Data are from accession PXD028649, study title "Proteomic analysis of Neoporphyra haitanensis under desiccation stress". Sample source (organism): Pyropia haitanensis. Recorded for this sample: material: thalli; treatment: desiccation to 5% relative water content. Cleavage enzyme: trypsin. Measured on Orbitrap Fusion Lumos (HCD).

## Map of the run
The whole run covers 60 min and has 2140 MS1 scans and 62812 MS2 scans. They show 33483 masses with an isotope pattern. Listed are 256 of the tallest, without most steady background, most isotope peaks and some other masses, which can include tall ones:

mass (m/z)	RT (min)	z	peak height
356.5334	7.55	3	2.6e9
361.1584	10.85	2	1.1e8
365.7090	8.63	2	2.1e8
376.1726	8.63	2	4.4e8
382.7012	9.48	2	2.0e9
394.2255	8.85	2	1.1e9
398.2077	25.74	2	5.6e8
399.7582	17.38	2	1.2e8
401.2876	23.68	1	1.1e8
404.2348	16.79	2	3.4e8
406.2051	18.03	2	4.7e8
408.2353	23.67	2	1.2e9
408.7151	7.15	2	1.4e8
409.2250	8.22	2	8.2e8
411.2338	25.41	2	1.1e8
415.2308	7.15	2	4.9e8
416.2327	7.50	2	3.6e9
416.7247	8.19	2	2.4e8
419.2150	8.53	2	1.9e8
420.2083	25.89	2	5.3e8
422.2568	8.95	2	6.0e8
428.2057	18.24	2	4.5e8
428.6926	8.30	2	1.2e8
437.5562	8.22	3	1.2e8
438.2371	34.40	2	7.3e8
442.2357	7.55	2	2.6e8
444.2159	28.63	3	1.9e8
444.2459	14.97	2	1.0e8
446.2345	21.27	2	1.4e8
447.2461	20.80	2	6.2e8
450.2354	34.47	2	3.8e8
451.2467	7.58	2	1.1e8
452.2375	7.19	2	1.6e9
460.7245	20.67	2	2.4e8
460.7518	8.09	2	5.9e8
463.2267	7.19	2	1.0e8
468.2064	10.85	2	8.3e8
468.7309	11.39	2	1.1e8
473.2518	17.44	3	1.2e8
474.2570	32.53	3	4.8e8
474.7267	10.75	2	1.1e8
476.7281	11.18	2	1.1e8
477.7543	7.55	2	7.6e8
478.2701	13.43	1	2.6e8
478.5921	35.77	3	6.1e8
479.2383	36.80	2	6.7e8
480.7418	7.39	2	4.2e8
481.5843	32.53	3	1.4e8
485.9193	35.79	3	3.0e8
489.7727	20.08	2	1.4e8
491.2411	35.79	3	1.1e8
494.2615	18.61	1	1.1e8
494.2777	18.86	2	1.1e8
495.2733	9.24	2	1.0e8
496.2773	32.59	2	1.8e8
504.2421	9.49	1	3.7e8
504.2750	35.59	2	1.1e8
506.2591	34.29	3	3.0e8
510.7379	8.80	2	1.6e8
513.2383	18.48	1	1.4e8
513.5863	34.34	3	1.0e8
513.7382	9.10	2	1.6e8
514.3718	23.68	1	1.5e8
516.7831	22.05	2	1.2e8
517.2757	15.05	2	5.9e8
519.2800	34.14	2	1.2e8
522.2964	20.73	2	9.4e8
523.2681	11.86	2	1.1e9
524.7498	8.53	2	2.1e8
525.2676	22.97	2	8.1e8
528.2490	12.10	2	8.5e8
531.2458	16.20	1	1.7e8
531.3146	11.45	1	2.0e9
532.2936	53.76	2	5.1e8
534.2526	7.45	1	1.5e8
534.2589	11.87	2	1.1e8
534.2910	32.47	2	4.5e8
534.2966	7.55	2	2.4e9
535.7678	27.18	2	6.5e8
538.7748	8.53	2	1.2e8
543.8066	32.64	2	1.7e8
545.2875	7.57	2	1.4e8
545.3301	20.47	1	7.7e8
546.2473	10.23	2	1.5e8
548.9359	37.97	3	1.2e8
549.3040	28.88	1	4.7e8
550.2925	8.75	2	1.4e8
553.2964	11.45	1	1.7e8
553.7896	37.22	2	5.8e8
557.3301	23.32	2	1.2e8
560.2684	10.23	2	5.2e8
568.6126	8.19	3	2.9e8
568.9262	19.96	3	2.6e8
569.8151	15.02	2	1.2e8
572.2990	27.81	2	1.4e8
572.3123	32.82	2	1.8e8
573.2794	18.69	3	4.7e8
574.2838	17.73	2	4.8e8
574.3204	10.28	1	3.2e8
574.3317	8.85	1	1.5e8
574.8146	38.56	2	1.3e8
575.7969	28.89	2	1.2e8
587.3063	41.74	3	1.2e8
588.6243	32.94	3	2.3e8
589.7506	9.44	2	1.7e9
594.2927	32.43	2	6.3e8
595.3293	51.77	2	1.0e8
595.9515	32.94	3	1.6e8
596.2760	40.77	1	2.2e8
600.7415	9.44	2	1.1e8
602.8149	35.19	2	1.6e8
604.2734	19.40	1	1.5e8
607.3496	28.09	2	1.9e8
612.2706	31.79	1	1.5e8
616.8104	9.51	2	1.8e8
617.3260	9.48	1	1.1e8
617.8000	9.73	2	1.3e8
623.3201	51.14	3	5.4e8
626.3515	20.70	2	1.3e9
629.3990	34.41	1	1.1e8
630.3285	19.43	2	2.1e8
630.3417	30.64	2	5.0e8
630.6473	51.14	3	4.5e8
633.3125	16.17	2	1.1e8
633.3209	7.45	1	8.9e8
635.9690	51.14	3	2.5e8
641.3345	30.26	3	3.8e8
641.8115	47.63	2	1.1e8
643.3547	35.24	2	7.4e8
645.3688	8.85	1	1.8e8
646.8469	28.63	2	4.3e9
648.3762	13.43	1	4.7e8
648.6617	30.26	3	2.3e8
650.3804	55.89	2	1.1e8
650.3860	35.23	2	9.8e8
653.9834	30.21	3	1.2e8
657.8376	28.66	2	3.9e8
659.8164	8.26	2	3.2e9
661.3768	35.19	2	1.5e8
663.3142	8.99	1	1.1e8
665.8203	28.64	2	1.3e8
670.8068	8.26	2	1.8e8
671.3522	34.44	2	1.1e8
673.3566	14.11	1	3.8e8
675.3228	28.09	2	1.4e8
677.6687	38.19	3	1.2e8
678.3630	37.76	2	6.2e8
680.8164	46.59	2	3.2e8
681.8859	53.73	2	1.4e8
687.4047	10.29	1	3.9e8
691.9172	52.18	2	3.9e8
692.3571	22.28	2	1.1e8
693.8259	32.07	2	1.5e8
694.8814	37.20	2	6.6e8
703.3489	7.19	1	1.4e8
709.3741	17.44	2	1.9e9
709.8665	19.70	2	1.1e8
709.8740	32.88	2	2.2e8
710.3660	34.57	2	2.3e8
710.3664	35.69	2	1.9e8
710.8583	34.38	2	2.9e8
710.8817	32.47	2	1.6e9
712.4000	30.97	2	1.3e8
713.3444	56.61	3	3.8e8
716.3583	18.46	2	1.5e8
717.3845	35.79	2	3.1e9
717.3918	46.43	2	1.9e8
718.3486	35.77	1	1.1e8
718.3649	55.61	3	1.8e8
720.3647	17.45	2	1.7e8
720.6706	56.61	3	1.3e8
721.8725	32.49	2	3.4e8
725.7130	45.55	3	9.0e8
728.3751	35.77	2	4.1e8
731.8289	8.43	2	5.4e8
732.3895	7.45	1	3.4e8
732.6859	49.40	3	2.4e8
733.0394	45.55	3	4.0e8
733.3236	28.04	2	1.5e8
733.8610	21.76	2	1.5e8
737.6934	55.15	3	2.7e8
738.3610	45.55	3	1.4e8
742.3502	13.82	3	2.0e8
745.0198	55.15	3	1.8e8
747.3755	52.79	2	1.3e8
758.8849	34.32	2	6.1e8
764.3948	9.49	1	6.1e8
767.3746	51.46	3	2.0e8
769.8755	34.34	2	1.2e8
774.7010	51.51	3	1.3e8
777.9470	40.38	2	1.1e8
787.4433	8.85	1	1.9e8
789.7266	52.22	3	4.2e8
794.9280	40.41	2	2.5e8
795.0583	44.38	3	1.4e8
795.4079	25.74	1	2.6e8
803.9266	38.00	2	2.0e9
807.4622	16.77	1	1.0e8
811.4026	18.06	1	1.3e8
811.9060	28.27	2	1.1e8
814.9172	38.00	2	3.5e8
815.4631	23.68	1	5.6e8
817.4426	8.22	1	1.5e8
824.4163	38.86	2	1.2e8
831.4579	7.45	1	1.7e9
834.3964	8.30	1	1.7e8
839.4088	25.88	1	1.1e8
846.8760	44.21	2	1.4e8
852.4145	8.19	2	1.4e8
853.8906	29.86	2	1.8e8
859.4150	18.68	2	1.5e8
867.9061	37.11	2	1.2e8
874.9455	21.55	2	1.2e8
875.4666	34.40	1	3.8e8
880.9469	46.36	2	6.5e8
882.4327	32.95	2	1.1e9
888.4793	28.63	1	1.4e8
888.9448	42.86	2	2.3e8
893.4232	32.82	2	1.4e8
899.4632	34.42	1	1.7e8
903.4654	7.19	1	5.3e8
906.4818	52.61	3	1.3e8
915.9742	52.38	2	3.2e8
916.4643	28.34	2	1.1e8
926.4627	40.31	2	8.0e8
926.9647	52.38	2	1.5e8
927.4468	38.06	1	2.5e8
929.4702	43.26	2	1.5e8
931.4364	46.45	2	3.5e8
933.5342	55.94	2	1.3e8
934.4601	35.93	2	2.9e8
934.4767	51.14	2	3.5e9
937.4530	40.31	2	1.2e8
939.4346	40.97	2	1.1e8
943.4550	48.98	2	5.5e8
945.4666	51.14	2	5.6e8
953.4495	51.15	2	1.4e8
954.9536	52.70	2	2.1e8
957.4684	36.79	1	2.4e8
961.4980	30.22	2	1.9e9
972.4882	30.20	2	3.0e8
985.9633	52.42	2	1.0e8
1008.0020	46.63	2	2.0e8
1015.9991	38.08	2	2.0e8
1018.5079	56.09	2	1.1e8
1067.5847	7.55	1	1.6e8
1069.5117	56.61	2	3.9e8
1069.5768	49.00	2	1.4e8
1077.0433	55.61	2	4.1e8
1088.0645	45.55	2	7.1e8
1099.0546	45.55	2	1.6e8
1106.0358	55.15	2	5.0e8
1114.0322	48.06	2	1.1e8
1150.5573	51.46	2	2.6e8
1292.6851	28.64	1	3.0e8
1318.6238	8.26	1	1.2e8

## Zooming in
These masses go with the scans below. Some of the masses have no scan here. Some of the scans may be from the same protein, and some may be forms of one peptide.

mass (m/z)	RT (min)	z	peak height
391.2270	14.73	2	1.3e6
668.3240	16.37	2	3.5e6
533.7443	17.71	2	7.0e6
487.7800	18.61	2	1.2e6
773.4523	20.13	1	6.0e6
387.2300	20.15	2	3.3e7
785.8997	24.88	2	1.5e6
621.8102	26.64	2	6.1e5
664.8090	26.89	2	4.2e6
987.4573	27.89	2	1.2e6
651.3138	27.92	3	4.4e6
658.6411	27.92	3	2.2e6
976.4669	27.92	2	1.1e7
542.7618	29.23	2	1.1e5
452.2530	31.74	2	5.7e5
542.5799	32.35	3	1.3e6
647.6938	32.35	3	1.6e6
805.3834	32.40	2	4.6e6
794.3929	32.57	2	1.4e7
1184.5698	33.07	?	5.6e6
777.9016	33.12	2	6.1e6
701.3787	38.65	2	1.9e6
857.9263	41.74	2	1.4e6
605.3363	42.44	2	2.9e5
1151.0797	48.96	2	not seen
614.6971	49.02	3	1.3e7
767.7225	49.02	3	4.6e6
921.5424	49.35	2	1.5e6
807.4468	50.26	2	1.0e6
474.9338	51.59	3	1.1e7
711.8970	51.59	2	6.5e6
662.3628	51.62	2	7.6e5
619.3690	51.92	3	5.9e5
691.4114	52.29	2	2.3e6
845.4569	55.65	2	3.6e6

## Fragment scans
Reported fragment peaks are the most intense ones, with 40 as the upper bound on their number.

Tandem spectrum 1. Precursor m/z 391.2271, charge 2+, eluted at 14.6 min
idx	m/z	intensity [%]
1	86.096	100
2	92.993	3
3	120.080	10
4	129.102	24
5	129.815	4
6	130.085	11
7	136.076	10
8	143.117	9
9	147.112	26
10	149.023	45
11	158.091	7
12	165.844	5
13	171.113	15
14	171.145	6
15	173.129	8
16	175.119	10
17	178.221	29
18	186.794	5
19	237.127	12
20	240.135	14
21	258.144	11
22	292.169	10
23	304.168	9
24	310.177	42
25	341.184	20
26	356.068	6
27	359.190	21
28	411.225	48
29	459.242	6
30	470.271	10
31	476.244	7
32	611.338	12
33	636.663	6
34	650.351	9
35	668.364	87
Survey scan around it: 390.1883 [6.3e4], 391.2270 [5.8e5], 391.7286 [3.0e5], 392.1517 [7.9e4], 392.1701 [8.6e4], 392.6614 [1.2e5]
Candidate: IGSITYK
Estimated probability: 99%
Protein: Large ribosomal subunit protein uL11c (rpl11, M9PS16, Pyropia haitanensis)
Peak labels:
Imm-L/I 86.096
y6 668.364
y3 411.225
y2 310.177
y1 147.112
y1-H2O 129.102
internal-GSIT 359.190
b2 171.113
b3-H2O 240.135
y5 611.338
b3 258.144
y1-NH3 130.085
Imm-Y 136.076
a2 143.117
y6-H2O 650.351

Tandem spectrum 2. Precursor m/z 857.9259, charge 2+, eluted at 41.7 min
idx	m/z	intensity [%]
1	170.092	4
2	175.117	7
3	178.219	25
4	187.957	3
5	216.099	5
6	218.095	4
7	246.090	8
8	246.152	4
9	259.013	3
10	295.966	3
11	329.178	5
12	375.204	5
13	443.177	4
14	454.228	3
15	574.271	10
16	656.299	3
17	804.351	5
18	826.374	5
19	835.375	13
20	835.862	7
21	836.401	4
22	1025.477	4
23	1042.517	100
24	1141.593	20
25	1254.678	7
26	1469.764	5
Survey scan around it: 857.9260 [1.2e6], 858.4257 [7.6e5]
Candidate: not identified

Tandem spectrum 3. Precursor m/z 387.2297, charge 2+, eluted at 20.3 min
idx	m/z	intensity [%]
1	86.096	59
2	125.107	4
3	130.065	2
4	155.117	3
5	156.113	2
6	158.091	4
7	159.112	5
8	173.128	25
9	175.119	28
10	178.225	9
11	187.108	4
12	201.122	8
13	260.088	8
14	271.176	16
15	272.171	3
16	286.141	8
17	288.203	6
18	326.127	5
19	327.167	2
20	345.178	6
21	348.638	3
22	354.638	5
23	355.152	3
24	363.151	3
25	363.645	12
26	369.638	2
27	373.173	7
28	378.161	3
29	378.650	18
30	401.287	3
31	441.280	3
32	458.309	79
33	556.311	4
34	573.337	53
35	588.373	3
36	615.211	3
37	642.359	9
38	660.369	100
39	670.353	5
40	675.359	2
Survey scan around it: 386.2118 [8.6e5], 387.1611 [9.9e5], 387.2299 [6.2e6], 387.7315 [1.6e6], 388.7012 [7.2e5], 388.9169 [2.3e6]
Candidate: LSDGLIR
Estimated probability: 99%
Protein: Uncharacterized protein (I4F81_000591, A0ACC3BJJ8, Pyropia yezoensis)
Peak labels:
y6 660.369
y4 458.309
Imm-L/I 86.096
y5 573.337
y1 175.119
a2 173.128
y2-NH3 271.176
y6-H2O 642.359
internal-SDG 260.088
b2 201.122
internal-DGL 286.141
b4 373.173
y2 288.203
a4 345.178
y5-NH3 556.311
y1-NH3 158.091
y4-NH3 441.280
y3 401.287

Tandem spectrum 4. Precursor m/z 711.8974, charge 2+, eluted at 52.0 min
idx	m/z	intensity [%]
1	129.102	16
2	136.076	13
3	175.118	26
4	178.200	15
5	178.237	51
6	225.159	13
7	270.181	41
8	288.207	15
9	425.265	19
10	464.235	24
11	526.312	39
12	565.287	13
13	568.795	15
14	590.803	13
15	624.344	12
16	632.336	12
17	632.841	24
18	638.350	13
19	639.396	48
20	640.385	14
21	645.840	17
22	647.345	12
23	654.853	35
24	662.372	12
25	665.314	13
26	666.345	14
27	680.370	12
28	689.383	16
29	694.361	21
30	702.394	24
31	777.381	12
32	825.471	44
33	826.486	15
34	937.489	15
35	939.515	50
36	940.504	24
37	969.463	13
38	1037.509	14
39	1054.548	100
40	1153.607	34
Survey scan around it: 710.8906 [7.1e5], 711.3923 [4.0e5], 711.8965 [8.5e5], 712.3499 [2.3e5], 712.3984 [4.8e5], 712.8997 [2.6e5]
Candidate: VGLVDNWLTHIR
Estimated probability: 99%
Protein: Uncharacterized protein (I4F81_000591, A0ACC3BJJ8, Pyropia yezoensis)
Peak labels:
y8 1054.548
y7 939.515
y5 639.396
y6 825.471
b3 270.181
y4 526.312
y9 1153.607
y1 175.118
y3 425.265
a2 129.102
y9-NH3^2 568.795
y2 288.207
y8-NH3 1037.509
y11^2 662.372

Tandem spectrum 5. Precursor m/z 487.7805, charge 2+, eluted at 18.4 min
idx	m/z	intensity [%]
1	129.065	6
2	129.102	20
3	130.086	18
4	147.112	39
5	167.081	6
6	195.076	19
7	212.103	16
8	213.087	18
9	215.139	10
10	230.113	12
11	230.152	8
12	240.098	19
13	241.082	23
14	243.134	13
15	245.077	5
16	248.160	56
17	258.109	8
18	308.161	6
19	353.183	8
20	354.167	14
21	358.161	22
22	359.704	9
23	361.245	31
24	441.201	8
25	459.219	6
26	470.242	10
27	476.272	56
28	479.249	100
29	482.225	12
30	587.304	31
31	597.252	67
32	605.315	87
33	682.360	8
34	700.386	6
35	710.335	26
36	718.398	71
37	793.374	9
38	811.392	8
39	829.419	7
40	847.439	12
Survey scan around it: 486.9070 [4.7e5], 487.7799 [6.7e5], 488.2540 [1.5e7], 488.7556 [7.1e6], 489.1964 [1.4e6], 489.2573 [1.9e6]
Candidate: AGTVTLDVAK
Estimated probability: 35%
Lower-ranked matches: AGTVTIEVGK (10%)
Peak labels (best match):
y1 147.112
y1-H2O 129.102
y1-NH3 130.086
b3-H2O 212.103
b3 230.113
b2 129.065

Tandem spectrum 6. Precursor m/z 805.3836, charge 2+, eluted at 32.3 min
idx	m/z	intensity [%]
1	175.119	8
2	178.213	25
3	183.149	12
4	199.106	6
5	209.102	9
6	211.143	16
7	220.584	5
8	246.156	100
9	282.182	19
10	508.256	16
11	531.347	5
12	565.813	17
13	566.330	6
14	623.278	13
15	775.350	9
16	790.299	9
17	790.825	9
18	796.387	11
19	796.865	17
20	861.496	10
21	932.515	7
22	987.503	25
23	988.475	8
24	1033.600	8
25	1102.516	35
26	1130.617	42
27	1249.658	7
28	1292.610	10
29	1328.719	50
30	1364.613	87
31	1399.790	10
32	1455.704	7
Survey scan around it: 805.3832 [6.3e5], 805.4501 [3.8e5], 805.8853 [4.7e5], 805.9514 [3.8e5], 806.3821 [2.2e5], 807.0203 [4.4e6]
Candidate: HAVQLSTIDDFDAR, carrying a sodium ion in place of a proton (+21.982 Da) at an undetermined site
Estimated probability: 40%
Protein: Uncharacterized protein (I4F81_000591, A0ACC3BJJ8, Pyropia yezoensis), if the peptide is right
Peak labels:
y2 246.156
b12 1364.613
b10 1102.516
p-NH3^2 796.865
y4 508.256
y5 623.278
p-H2O^2 796.387
b2 209.102
y1 175.119

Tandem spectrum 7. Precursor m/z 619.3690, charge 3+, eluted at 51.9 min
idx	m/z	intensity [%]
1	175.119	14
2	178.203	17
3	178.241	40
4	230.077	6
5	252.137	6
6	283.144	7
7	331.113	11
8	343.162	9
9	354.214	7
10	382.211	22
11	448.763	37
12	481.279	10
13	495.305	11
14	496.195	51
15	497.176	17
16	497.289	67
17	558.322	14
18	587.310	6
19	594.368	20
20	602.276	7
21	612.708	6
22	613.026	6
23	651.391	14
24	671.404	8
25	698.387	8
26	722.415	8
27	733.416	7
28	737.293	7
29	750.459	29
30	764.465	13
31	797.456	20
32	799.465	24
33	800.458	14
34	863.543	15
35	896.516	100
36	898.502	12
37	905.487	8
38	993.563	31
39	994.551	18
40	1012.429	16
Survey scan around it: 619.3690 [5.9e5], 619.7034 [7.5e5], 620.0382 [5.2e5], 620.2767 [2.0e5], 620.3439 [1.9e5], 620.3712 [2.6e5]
Candidate: unassigned

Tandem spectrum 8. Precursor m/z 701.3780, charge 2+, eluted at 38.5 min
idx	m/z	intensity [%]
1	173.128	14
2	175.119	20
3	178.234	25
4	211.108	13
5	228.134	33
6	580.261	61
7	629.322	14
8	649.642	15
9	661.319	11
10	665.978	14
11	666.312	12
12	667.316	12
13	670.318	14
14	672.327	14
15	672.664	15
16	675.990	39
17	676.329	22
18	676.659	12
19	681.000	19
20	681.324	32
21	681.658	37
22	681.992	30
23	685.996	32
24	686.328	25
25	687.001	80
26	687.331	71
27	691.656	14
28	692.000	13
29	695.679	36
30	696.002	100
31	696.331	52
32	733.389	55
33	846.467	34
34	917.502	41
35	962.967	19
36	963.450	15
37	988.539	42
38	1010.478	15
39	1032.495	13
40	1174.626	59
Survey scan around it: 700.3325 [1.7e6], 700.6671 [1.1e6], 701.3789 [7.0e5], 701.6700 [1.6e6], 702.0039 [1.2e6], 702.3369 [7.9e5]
Candidate: VQWAAIGATVSE(me)R
Estimated probability: 80%
Protein: Uncharacterized protein (I4F81_004972, A0ACC3BXT7, Pyropia yezoensis), if the peptide is right
Peak labels:
y11 1174.626
y7 733.389
y10 988.539
y9 917.502
y8 846.467
b2 228.134
y1 175.119
b2-NH3 211.108

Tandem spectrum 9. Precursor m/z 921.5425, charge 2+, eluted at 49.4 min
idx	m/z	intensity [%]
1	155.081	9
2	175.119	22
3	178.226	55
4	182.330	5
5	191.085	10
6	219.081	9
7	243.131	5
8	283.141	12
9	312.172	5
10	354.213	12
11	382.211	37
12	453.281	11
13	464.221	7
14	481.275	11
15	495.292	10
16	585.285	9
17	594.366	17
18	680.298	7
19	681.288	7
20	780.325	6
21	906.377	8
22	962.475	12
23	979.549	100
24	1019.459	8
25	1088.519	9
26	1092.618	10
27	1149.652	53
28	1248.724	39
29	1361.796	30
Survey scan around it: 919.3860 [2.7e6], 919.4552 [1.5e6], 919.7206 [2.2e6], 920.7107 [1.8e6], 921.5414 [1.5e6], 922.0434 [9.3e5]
Candidate: VPANVIVGLPPGAVFVHR
Estimated probability: 90%
Protein: Uncharacterized protein (I4F81_000591, A0ACC3BJJ8, Pyropia yezoensis)
Peak labels:
y9 979.549
y11 1149.652
y12 1248.724
b4 382.211
y13 1361.796
y1 175.119
b6 594.366
a4 354.213
internal-PAN 283.141
a5 453.281
b5 481.275
y10 1092.618
internal-PANVI 495.292
internal-PG 155.081
y2 312.172

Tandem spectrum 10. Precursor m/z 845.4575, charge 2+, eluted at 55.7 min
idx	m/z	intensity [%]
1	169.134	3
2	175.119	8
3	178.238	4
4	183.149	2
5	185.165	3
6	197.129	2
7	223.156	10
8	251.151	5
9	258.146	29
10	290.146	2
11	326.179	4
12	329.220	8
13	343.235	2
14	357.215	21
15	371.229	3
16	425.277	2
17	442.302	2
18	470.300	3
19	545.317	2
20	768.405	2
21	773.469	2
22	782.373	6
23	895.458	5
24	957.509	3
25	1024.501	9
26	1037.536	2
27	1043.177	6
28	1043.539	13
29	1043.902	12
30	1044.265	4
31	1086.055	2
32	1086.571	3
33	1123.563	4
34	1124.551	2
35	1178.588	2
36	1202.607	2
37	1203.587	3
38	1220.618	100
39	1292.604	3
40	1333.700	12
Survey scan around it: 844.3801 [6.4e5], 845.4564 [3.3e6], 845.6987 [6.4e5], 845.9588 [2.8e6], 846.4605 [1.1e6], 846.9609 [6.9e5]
Candidate: SGLVIPVEISIYEDR
Estimated probability: 99%
Protein: Large ribosomal subunit protein uL11c (rpl11, M9PS16, Pyropia haitanensis)
Peak labels:
y10 1220.618
b3 258.146
b4 357.215
y11 1333.700
y8 1024.501
a4 329.220
y1 175.119
y6 782.373
y7 895.458
y9 1123.563
internal-PV-CO 169.134
b5 470.300
y10-NH3 1203.587
y10-H2O 1202.607
a5 442.302
y2 290.146
internal-PV 197.129

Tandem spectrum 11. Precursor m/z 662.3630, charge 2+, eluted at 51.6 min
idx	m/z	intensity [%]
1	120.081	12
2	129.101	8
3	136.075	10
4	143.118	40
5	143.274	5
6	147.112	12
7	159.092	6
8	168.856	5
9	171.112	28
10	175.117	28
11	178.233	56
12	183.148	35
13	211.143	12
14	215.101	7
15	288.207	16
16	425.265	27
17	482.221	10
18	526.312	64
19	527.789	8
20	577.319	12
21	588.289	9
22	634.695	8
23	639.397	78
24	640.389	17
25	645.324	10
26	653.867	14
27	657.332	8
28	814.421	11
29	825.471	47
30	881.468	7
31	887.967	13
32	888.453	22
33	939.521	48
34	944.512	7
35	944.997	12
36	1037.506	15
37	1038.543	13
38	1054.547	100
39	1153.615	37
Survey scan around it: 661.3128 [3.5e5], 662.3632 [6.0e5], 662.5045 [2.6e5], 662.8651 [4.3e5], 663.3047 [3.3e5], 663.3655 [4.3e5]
Compared with scan 4, this peptide measures about 99.07 Da lighter. Recurring here: that scan's y2, y3, y4, y5, y6, y7, y8 and y9. Shifted by that mass: that scan's b3 to 171.112 (b2 here).
Candidate: GLVDNWLTHIR
Estimated probability: 99%
Protein: Uncharacterized protein (I4F81_000591, A0ACC3BJJ8, Pyropia yezoensis)
Peak labels:
y8 1054.547
y5 639.397
y4 526.312
y7 939.521
y6 825.471
a2 143.118
y9 1153.615
b2 171.112
y1 175.117
y3 425.265
y2 288.207
y9^2 577.319
b5-NH3 482.221
b8-H2O 881.468
internal-VD 215.101
Imm-W 159.092

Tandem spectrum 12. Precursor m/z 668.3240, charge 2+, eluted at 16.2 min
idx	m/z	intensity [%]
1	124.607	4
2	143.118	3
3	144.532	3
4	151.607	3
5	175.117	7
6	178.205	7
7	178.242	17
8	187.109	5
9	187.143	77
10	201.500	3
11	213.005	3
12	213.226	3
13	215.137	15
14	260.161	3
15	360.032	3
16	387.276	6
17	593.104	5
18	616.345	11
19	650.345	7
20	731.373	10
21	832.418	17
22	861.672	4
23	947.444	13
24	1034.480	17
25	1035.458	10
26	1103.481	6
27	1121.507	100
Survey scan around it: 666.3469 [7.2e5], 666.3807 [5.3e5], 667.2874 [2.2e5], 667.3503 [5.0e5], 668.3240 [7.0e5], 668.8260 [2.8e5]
Candidate: TISSDTDNDVIR
Estimated probability: 99%
Protein: Uncharacterized protein (I4F81_006962, A0ACC3C373, Pyropia yezoensis)
Peak labels:
y10 1121.507
a2 187.143
y9 1034.480
y7 832.418
b2 215.137
y8 947.444
y5 616.345
y6 731.373
y1 175.117
y10-H2O 1103.481
y3 387.276

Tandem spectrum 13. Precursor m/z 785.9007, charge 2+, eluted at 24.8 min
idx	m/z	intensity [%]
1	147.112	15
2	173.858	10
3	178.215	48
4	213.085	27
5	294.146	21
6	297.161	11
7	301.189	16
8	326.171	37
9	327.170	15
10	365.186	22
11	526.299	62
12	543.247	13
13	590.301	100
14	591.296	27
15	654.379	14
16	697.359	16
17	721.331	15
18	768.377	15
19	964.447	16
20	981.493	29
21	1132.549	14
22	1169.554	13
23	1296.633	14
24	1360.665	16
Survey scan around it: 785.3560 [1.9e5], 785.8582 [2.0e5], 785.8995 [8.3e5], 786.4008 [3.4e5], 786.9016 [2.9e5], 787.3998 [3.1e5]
Candidate: LPDLNTNNVPQAM(ox)K
Estimated probability: 99%
Protein: Large ribosomal subunit protein uL11c (rpl11, M9PS16, Pyropia haitanensis)
Peak labels:
y5 590.301
y5-CH4SO 526.299
b3 326.171
b9 981.493
internal-PD 213.085
y3 365.186
y2 294.146
y3-CH4SO 301.189
y12 1360.665
b7 768.377
y1 147.112
y10 1132.549

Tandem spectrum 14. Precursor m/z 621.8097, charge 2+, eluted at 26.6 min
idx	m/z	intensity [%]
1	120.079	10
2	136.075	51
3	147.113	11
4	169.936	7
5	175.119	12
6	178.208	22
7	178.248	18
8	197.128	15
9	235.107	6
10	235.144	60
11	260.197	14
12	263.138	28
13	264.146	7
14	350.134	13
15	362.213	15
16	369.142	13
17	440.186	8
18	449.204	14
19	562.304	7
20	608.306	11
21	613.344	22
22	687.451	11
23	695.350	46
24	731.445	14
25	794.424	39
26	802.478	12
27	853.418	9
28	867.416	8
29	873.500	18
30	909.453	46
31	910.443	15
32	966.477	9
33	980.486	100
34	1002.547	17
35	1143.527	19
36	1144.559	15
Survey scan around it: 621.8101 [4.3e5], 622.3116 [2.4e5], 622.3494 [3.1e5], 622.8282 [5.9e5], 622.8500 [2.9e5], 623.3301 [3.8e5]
Candidate: VYADVSFNTAR
Estimated probability: 99%
Protein: Uncharacterized protein (I4F81_002580, A0ACC3BPY9, Pyropia yezoensis)
Peak labels:
y9 980.486
a2 235.144
Imm-Y 136.075
y8 909.453
y6 695.350
y7 794.424
b2 263.138
y10 1143.527
b4 449.204
internal-YAD 350.134
y1 175.119
y5 608.306
Imm-F 120.079
internal-YA 235.107

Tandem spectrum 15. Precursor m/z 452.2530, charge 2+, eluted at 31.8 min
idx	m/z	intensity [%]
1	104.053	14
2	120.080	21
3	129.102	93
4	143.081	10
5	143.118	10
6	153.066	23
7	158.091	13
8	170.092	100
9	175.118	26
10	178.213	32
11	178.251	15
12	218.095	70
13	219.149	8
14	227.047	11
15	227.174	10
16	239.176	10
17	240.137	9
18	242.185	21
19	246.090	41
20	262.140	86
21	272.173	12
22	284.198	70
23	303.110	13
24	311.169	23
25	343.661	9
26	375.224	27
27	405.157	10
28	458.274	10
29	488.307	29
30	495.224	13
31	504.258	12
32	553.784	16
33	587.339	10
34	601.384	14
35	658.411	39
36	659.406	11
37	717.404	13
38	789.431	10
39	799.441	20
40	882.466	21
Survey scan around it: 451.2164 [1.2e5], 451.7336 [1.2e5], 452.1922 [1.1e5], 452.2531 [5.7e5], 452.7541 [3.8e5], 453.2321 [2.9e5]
Candidate: NMGILIKD
Estimated probability: 99%
Protein: Large ribosomal subunit protein uL11c (rpl11, M9PS16, Pyropia haitanensis)
Peak labels:
y2 262.140
internal-GIL 284.198
a2 218.095
b2 246.090
y6 658.411
y4 488.307
y3 375.224
Imm-M 104.053
y5 601.384
b3 303.110

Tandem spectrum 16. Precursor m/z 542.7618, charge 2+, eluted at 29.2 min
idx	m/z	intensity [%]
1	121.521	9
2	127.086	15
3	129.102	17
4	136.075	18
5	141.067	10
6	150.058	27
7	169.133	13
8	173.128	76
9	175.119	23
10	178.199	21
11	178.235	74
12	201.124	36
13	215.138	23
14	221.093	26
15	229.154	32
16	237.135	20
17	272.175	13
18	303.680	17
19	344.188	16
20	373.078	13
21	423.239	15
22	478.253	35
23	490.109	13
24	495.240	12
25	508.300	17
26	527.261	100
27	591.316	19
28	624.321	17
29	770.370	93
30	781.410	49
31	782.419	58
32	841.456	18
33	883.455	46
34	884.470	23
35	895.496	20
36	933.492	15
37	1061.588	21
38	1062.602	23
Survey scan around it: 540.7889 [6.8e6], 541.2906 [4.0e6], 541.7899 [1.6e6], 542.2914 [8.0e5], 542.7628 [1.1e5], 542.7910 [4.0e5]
Candidate: unassigned

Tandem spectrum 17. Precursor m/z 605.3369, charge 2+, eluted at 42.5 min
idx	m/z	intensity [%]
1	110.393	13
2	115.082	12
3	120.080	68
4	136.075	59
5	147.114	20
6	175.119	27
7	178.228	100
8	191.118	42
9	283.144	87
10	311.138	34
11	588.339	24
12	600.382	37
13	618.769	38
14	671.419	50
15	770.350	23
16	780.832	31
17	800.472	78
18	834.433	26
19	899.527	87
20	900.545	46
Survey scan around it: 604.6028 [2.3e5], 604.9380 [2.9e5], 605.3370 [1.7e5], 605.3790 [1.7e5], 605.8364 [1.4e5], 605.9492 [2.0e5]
Candidate: YFVEAGAIALR
Estimated probability: 95%
Protein: Uncharacterized protein (I4F81_004633, A0ACC3BVY9, Pyropia yezoensis)
Peak labels:
a2 283.144
y9 899.527
Imm-F 120.080
Imm-Y 136.075
y7 671.419
y6 600.382
b2 311.138
y1 175.119

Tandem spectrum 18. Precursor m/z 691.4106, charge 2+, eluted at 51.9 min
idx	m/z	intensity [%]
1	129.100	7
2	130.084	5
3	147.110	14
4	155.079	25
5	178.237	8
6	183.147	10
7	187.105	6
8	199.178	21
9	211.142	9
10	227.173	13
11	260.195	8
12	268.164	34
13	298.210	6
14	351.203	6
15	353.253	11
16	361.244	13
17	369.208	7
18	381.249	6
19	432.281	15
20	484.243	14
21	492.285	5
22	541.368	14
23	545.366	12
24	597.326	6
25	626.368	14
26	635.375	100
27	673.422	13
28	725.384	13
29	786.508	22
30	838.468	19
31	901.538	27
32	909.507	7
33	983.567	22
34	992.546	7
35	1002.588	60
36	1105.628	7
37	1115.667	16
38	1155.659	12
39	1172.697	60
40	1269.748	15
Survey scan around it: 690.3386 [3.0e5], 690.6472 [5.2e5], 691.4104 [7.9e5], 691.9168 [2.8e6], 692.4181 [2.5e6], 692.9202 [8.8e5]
Candidate: LIATPDVMPLIAK
Estimated probability: 90%
Protein: Large ribosomal subunit protein uL1c (rpl1, M9PRT8, Pyropia haitanensis)
Peak labels:
y9 983.567
a2 199.178
y1 147.110
y5 541.368
b2 227.173
y11 1155.659
y1-H2O 129.100
b4-H2O 381.249
b3 298.210
y1-NH3 130.084
y9^2 492.285
Likely interfering peptide: IPGLTDLQIATLK [z=2] - b2 211.142, y2 260.195, b3 268.164, y3 361.244, y4 432.281, y5 545.366, y6 673.422, y7 786.508, b8 838.468, y10 1115.667

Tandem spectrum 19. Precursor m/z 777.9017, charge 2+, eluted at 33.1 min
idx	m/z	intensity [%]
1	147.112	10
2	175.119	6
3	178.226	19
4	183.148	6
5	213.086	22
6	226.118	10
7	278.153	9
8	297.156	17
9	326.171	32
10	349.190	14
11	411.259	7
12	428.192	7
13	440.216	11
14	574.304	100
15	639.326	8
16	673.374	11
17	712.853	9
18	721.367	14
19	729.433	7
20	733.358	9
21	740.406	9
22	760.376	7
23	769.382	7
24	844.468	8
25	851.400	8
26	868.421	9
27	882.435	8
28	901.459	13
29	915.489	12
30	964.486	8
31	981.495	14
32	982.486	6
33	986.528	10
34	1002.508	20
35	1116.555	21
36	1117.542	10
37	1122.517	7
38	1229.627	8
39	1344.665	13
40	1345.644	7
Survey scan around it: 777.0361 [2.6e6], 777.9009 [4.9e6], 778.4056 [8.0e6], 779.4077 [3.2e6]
Compared with scan 13, the neutral mass is about 16.00 Da lighter. Shared peaks include that scan's b3, b9 and y1. Moved by the same mass: scan 13's y2 to 278.153, y3 to 349.190, y5 to 574.304, y10 to 1116.555, y12 to 1344.665.
Candidate: LPDLNTNNVPQAMK
Estimated probability: 99%
Protein: Large ribosomal subunit protein uL11c (rpl11, M9PS16, Pyropia haitanensis)
Peak labels:
y5 574.304
b3 326.171
internal-PD 213.086
y10 1116.555
y9 1002.508
internal-PQA 297.156
y13^2 721.367
b9 981.495
y3 349.190
y12 1344.665
y8 901.459
y6 673.374
internal-PDLN 440.216
y1 147.112
internal-PQ 226.118
y13-NH3^2 712.853
y2 278.153
y11 1229.627
b9-NH3 964.486
b8 882.435
p-NH3^2 769.382
a2 183.148

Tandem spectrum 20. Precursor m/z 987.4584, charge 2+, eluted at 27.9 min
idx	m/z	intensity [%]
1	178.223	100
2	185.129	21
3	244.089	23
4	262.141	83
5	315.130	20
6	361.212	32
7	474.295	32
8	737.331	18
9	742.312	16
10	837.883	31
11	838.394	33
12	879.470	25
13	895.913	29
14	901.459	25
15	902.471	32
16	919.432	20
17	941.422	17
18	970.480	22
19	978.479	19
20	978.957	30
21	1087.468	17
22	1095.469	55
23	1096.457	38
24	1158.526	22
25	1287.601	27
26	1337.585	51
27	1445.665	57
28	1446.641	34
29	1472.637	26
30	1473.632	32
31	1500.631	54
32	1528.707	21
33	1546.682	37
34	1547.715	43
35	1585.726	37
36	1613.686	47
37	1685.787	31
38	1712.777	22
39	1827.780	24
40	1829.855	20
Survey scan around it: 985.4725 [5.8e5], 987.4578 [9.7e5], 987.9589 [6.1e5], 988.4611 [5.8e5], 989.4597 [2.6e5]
Candidate: LADGATGTEAADGGAGYLVDK + a sodium ion in place of a proton (+21.982 Da) (site open)
Estimated probability: 90%
Protein: Uncharacterized protein (I4F81_006962, A0ACC3C373, Pyropia yezoensis)
Peak labels:
y2 262.141
y15 1445.665
b12 1095.469
b17 1500.631
b16 1337.585
b18 1613.686
y16 1546.682
a18 1585.726
y3 361.212
y4 474.295
a17 M+1 1473.632
y18^2 837.883
p-NH3^2 978.957
y13 1287.601
a17 1472.637
y9 879.470
b20 1827.780
b19 1712.777
y12 1158.526
b2 185.129
y16-H2O 1528.707
internal-ADGA 315.130

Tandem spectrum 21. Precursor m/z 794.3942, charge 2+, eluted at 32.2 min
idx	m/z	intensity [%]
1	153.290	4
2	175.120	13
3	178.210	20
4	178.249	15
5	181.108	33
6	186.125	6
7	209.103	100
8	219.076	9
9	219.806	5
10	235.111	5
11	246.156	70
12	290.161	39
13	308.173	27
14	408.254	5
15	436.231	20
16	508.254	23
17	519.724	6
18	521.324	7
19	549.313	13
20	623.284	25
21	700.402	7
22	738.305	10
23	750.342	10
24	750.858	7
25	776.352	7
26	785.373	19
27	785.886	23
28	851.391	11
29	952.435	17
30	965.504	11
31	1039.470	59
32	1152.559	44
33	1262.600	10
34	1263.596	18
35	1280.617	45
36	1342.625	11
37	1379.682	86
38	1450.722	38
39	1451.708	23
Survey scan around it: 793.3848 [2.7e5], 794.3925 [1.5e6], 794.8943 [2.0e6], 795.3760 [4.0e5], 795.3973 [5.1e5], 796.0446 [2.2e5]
Candidate: HAVQLSTIDDFDAR
Estimated probability: 99%
Protein: Uncharacterized protein (I4F81_000591, A0ACC3BJJ8, Pyropia yezoensis)
Peak labels:
b2 209.103
y12 1379.682
y2 246.156
y9 1039.470
y11 1280.617
y10 1152.559
b3-H2O 290.161
y13 1450.722
a2 181.108
b3 308.173
y5 623.284
y4 508.254
p-NH3^2 785.886
b4 436.231
y11-NH3 1263.596
y8 952.435
b5 549.313
y1 175.120
y7 851.391
b9 965.504
b12 1342.625
y11-H2O 1262.600
y6 738.305
a5 521.324

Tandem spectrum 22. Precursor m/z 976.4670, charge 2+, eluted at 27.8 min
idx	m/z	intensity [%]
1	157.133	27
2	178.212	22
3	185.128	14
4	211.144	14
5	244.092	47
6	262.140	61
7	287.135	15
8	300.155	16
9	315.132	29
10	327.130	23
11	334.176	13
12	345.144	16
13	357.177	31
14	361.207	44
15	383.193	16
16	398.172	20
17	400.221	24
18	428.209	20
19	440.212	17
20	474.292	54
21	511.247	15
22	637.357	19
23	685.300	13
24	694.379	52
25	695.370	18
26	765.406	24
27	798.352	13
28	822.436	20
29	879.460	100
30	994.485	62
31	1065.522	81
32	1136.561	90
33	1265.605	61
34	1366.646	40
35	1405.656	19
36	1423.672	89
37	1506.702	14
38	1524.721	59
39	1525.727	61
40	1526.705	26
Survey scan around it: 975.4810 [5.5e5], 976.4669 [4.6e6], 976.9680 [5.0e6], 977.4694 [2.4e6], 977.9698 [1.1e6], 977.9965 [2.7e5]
Against scan 20, the neutral mass is about 21.98 Da lighter. The peaks in common include that scan's b2, y2, y3, y4 and y9. Shifted by that mass: scan 20's y12 to 1136.561, y13 to 1265.605, y15 to 1423.672, y16 to 1524.721.
Candidate: LADGATGTEAADGGAGYLVDK
Estimated probability: 99%
Protein: Uncharacterized protein (I4F81_006962, A0ACC3C373, Pyropia yezoensis)
Peak labels:
y9 879.460
y12 1136.561
y15 1423.672
y11 1065.522
y10 994.485
y16 M+1 1525.727
y13 1265.605
y2 262.140
y16 1524.721
y4 474.292
y6 694.379
internal-ADG 244.092
y3 361.207
y14 1366.646
b4 357.177
internal-ADGA 315.132
a2 157.133
a5 400.221
y7 765.406
b5 428.209
y8 822.436
y15-H2O 1405.656
y5 637.357
b3 300.155
internal-GATG 287.135
b6-H2O 511.247
b2 185.128
y16-H2O 1506.702
internal-GYL 334.176

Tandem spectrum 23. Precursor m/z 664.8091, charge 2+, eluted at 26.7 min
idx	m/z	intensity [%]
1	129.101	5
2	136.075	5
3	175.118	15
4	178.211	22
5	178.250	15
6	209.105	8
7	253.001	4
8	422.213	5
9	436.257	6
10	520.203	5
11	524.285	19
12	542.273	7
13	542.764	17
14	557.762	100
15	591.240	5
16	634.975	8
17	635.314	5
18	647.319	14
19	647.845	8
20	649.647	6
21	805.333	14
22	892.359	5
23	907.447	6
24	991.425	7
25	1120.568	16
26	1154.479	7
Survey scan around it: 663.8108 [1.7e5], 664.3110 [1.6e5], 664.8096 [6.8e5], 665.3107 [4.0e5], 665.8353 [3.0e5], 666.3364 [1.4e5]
Candidate: VDGPEGIDSVYR plus a sodium ion in place of a proton (+21.982 Da), site not determined
Estimated probability: 40%
Protein: Uncharacterized protein (I4F81_000591, A0ACC3BJJ8, Pyropia yezoensis), if the peptide is right
Peak labels:
y4 524.285
y1 175.118
b8 805.333
b10 991.425
b11 1154.479
b9 892.359
Imm-Y 136.075
b5 520.203

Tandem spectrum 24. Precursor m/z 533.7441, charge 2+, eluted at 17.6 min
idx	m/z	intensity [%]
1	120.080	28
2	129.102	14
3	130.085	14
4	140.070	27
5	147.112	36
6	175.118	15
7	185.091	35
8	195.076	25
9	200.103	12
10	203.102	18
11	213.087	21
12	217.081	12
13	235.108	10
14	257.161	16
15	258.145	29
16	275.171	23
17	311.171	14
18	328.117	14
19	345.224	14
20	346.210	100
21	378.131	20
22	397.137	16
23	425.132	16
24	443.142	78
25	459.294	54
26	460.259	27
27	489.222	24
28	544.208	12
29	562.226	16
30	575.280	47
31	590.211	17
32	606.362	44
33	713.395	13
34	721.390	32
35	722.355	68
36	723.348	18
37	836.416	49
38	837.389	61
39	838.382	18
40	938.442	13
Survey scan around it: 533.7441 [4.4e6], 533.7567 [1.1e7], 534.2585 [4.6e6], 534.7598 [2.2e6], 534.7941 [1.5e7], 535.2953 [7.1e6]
Candidate: AGTDFDDVAR
Estimated probability: 99%
Protein: Uncharacterized protein (I4F81_006962, A0ACC3C373, Pyropia yezoensis)
Peak labels:
y6 722.355
y7 837.389
y5 575.280
Imm-F 120.080
y4 460.259
y9-H2O^2 489.222
internal-DFD 378.131
y1 175.118
y3 345.224
y8 938.442

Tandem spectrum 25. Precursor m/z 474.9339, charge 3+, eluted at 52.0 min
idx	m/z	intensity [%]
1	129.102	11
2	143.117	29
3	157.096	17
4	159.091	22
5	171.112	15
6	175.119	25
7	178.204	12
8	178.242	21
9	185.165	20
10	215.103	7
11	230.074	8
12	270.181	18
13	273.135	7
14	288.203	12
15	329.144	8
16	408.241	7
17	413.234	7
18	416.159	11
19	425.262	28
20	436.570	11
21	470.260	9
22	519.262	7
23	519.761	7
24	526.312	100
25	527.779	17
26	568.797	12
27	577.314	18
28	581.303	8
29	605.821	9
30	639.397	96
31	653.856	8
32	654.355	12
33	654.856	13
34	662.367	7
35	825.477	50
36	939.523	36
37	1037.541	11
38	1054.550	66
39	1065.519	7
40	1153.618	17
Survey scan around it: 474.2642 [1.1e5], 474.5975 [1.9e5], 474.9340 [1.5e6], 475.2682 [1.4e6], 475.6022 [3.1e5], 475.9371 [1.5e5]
Same neutral mass as scan 4, in a different charge state and at about the same time. Recurring here: that scan's y3, y4, y5, y6, y7, y8, y9 and y11^2.
Candidate: VGLVDNWLTHIR
Estimated probability: 99%
Protein: Uncharacterized protein (I4F81_000591, A0ACC3BJJ8, Pyropia yezoensis)
Peak labels:
y4 526.312
y5 639.397
y8 1054.550
y6 825.477
y7 939.523
internal-GL-CO 143.117
y3 425.262
y1 175.119
Imm-W 159.091
y9^2 577.314
b3 270.181
y8^2 527.779
y9 1153.618
b2 157.096
internal-GL 171.112
y11-NH3^2 M+2 654.856
y11-NH3^2 M+1 654.355
y9-NH3^2 568.797
y2 288.203
a2 129.102
internal-DNW 416.159
y7^2 470.260
y11-NH3^2 653.856
b6-NH3 581.303
y8-NH3^2 M+1 519.761
y6^2 413.234
y8-NH3^2 519.262
y11^2 662.367
y3-NH3 408.241
internal-VD 215.103

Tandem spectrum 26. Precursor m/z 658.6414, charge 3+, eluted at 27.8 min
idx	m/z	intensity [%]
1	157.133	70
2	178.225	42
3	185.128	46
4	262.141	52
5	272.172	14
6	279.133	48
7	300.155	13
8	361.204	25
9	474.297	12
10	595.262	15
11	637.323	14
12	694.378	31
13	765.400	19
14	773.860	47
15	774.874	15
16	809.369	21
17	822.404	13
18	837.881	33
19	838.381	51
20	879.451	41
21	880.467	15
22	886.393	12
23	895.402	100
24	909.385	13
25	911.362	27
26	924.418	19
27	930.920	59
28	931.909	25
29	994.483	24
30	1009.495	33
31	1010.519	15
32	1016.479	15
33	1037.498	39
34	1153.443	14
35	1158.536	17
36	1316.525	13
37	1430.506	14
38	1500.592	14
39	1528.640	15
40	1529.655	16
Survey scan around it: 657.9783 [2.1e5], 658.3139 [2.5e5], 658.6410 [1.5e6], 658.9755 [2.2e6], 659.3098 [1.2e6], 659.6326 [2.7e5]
The same neutral mass as scan 20, in a different charge state and at about the same time. The peaks in common include that scan's b2, y2, y3, y4, y9, y12 and y18^2.
Candidate: LADGATGTEAADGGAGYLVDK plus a sodium ion in place of a proton (+21.982 Da), site not determined
Estimated probability: 90%
Protein: Uncharacterized protein (I4F81_006962, A0ACC3C373, Pyropia yezoensis)
Peak labels:
y19^2 895.402
a2 157.133
y20^2 930.920
y2 262.141
y18^2 M+1 838.381
y16^2 773.860
b2 185.128
y9 879.451
y18^2 837.881
y6 694.378
y3 361.204
y17^2 809.369
y7 765.400
y12 1158.536
y16-NH3 1529.655
y10 1016.479
b17 1500.592
b3 300.155
y19-H2O^2 886.393
y4 474.297

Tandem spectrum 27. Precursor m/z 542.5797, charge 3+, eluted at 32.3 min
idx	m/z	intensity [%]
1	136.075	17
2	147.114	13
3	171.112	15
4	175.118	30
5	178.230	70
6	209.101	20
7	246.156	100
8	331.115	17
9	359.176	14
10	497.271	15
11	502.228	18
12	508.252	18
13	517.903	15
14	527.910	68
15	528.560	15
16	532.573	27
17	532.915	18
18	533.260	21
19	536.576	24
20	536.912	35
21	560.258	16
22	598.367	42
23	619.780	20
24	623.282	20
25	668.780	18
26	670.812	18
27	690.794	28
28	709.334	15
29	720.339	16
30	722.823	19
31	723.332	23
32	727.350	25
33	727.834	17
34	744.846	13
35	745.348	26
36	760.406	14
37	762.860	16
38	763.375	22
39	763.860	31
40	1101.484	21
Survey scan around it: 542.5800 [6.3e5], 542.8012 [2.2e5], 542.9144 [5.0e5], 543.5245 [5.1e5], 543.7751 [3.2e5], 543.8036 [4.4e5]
Candidate: HAVQLSTIDDFDAR with a calcium ion in place of two protons (+37.947 Da); the site is not settled
Estimated probability: 40%
Protein: Uncharacterized protein (I4F81_000591, A0ACC3BJJ8, Pyropia yezoensis), if the peptide is right
Peak labels:
y2 246.156
p-NH3^3 536.912
y1 175.118
b12^2 690.794
p-H2O^3 536.576
y5 623.282
b2 209.101
y4 508.252
b9^2 502.228
y13^2 744.846

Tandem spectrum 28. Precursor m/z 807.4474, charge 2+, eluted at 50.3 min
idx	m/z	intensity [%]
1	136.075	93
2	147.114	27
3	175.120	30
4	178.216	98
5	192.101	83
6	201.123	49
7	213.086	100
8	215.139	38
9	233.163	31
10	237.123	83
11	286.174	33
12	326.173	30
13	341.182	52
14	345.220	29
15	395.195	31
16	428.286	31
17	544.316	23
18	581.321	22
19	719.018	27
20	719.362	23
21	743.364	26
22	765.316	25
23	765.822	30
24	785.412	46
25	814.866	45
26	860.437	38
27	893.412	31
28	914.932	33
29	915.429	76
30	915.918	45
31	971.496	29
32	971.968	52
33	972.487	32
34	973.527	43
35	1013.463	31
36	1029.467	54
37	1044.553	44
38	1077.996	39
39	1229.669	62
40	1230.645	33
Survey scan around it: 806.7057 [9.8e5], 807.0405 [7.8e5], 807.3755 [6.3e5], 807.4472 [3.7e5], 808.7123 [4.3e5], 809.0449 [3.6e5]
Candidate: TLAVNAALDATDLVAR
Estimated probability: 99%
Protein: Uncharacterized protein (I4F81_004633, A0ACC3BVY9, Pyropia yezoensis)
Peak labels:
y12 1229.669
y10 1044.553
y9 973.527
y8 860.437
b2 215.139
b3 286.174
y1 175.120
y3 345.220

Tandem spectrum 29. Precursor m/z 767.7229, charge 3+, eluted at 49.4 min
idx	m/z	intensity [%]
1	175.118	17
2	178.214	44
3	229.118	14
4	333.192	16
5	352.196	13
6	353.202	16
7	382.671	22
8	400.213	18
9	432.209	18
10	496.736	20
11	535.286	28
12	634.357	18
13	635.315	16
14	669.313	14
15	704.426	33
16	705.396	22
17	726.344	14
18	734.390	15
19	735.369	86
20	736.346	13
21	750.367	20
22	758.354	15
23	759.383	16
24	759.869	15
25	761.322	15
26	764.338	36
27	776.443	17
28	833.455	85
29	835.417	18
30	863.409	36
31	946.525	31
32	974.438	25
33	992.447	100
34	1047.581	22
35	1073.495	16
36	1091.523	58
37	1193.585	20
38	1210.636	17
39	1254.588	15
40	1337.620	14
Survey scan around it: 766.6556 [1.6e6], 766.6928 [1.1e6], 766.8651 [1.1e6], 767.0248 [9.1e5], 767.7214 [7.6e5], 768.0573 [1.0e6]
Candidate: HPASNQEVEVYTLGAAVTTWK
Estimated probability: 99%
Protein: Uncharacterized protein (I4F81_006962, A0ACC3C373, Pyropia yezoensis)
Peak labels:
b9 992.447
y8 833.455
b10 1091.523
b8 863.409
b7 764.338
y9 946.525
y4 535.286
b9-H2O 974.438
y6 705.396
y10 1047.581
b7^2 382.671
y5 634.357
b8^2 432.209
y11 1210.636
y7 776.443
b10-H2O 1073.495
y2 333.192
y6^2 353.202
b11 1254.588
internal-EV 229.118
b12-H2O 1337.620
b13-NH3^2 726.344
b12-H2O^2 669.313
a7 736.346

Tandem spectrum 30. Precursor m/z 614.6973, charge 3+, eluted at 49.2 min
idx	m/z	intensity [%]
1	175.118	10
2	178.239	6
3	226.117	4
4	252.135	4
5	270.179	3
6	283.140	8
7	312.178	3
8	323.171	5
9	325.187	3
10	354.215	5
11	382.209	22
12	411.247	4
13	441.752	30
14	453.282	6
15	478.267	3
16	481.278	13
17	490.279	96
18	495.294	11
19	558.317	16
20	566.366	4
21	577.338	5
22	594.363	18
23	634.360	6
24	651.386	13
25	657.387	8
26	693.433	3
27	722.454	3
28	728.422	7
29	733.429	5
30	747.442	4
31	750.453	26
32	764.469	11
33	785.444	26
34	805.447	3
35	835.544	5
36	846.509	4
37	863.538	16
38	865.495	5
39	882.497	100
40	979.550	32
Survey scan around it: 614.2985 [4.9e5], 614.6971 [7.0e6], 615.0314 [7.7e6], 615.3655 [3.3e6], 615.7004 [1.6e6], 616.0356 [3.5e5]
The same neutral mass as scan 9, at another charge and at about the same time. Recurring here: that scan's b4, b5, b6, y1, y2 and y9.
Candidate: VPANVIVGLPPGAVFVHR
Estimated probability: 98%
Protein: Uncharacterized protein (I4F81_000591, A0ACC3BJJ8, Pyropia yezoensis)
Peak labels:
y8 882.497
y9^2 490.279
y9 979.550
y8^2 441.752
b8 750.453
y7 785.444
b4 382.209
b6 594.363
b9 863.538
y4 558.317
b5 481.278
internal-PANVI 495.294
y1 175.118
internal-PAN 283.140
y5 657.387
y6 728.422
a5 453.282
b8-NH3 733.429
a4 354.215
internal-PPGA 323.171
a9 835.544
b6-NH3 577.338
y3 411.247
a6 566.366
internal-PPG 252.135
b9-NH3 846.509
y2 312.178
internal-PGAV 325.187
b7 693.433
a8 722.454

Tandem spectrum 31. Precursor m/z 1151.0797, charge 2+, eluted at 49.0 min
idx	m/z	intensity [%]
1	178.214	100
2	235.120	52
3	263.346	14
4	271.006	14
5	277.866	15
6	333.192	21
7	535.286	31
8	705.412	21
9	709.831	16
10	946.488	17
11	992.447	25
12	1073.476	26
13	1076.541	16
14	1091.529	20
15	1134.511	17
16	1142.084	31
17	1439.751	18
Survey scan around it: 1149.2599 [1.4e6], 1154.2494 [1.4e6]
The same neutral mass as scan 29, in a different charge state and at about the same time. Recurring here: scan 29's b9, b10, y2 and y4.
Candidate: HPASNQEVEVYTLGAAVTTWK
Estimated probability: 90%
Protein: Uncharacterized protein (I4F81_006962, A0ACC3C373, Pyropia yezoensis)
Peak labels:
b2 235.120
p-H2O^2 1142.084
y4 535.286
b9 992.447
y2 333.192
b10 1091.529
y17-NH3^2 946.488

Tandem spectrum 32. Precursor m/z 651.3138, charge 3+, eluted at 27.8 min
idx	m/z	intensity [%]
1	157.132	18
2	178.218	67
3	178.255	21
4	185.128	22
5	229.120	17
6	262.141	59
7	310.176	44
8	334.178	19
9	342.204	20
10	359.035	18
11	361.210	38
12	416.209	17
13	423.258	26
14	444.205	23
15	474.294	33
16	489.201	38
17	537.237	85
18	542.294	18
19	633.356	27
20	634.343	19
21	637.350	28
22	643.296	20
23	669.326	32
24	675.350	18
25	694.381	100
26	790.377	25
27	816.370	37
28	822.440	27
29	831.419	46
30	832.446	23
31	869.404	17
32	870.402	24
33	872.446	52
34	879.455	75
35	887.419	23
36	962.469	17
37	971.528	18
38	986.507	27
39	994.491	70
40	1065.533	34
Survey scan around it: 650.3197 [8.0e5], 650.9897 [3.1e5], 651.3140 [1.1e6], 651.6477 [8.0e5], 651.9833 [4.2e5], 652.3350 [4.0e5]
The same neutral mass as scan 22, at another charge and at about the same time. The peaks in common include that scan's y3, y4, y5, y6, y8, y9, y10 and y11.
Candidate: LADGATGTEAADGGAGYLVDK
Estimated probability: 99%
Protein: Uncharacterized protein (I4F81_006962, A0ACC3C373, Pyropia yezoensis)
Peak labels:
y6 694.381
y9 879.455
y10 994.491
y2 262.141
y5-H2O^2 310.176
y3 361.210
b9 816.370
y11 1065.533
y4 474.294
b8-H2O 669.326
y5 637.350
y8 822.440
b10 887.419
b2 185.128
internal-GYL 334.178
a2 157.132
b10-H2O 869.404

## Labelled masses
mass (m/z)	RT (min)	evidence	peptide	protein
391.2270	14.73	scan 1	IGSITYK	rpl11
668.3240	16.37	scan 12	TISSDTDNDVIR	Uncharacterized protein (A0ACC3C373)
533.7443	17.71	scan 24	AGTDFDDVAR	Uncharacterized protein (A0ACC3C373)
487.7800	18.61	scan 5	AGTVTLDVAK (only a guess)	-
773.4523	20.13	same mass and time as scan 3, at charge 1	LSDGLIR	Uncharacterized protein (A0ACC3BJJ8)
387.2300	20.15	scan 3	LSDGLIR	Uncharacterized protein (A0ACC3BJJ8)
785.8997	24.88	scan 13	LPDLNTNNVPQAM(ox)K	rpl11
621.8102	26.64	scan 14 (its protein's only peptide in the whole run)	VYADVSFNTAR	Uncharacterized protein (A0ACC3BPY9) (rests on one peptide)
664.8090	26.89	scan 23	VDGPEGIDSVYR, carrying a sodium ion in place of a proton (+21.982 Da) at an undetermined site (only a guess)	Uncharacterized protein (A0ACC3BJJ8), if the peptide is right
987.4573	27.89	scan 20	LADGATGTEAADGGAGYLVDK with a sodium ion in place of a proton (+21.982 Da) (unlocalised)	Uncharacterized protein (A0ACC3C373)
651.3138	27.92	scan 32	LADGATGTEAADGGAGYLVDK	Uncharacterized protein (A0ACC3C373)
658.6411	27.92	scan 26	LADGATGTEAADGGAGYLVDK and a sodium ion in place of a proton (+21.982 Da), position not fixed by the fragments	Uncharacterized protein (A0ACC3C373)
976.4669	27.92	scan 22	LADGATGTEAADGGAGYLVDK	Uncharacterized protein (A0ACC3C373)
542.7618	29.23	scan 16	unassigned	-
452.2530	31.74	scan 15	NMGILIKD	rpl11
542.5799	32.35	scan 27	HAVQLSTIDDFDAR plus a calcium ion in place of two protons (+37.947 Da), site not determined (only a guess)	Uncharacterized protein (A0ACC3BJJ8), if the peptide is right
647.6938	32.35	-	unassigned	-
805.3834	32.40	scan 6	HAVQLSTIDDFDAR with a sodium ion in place of a proton (+21.982 Da) (unlocalised) (only a guess)	Uncharacterized protein (A0ACC3BJJ8), if the peptide is right
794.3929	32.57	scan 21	HAVQLSTIDDFDAR	Uncharacterized protein (A0ACC3BJJ8)
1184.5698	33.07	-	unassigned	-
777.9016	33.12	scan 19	LPDLNTNNVPQAMK	rpl11
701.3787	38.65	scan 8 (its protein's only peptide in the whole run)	VQWAAIGATVSE(me)R (uncertain)	Uncharacterized protein (A0ACC3BXT7), if the peptide is right (rests on one peptide)
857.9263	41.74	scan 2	unassigned	-
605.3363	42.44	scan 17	YFVEAGAIALR	Uncharacterized protein (A0ACC3BVY9)
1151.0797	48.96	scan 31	HPASNQEVEVYTLGAAVTTWK	Uncharacterized protein (A0ACC3C373)
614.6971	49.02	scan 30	VPANVIVGLPPGAVFVHR	Uncharacterized protein (A0ACC3BJJ8)
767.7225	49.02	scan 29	HPASNQEVEVYTLGAAVTTWK	Uncharacterized protein (A0ACC3C373)
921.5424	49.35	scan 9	VPANVIVGLPPGAVFVHR	Uncharacterized protein (A0ACC3BJJ8)
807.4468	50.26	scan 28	TLAVNAALDATDLVAR	Uncharacterized protein (A0ACC3BVY9)
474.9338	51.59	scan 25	VGLVDNWLTHIR	Uncharacterized protein (A0ACC3BJJ8)
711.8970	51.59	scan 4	VGLVDNWLTHIR	Uncharacterized protein (A0ACC3BJJ8)
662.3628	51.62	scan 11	GLVDNWLTHIR	Uncharacterized protein (A0ACC3BJJ8)
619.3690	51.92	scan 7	unassigned	-
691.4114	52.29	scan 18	LIATPDVMPLIAK	rpl1
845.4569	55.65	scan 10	SGLVIPVEISIYEDR	rpl11

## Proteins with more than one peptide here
- Scans 1, 10, 13, 15 and 19: 4 peptides of Large ribosomal subunit protein uL11c (rpl11, M9PS16, Pyropia haitanensis). These scans cover residues 50-64, 97-103, 113-126 and 134-141 of its 141 residues.
- Scans 3, 4, 9, 11, 21, 25 and 30: 5 peptides of Uncharacterized protein (I4F81_000591, A0ACC3BJJ8, Pyropia yezoensis). These scans cover residues 98-115, 164-175, 181-194 and 235-241 of its 274 residues. Scans 6, 23 and 27 may belong here too.
- Scans 12, 20, 22, 24, 26, 29, 31 and 32: 4 peptides of Uncharacterized protein (I4F81_006962, A0ACC3C373, Pyropia yezoensis). These scans cover residues 61-70, 118-138, 204-215 and 280-300 of its 382 residues.
- Scans 17 and 28: 2 peptides of Uncharacterized protein (I4F81_004633, A0ACC3BVY9, Pyropia yezoensis). These scans cover residues 377-387 and 529-544 of its 620 residues.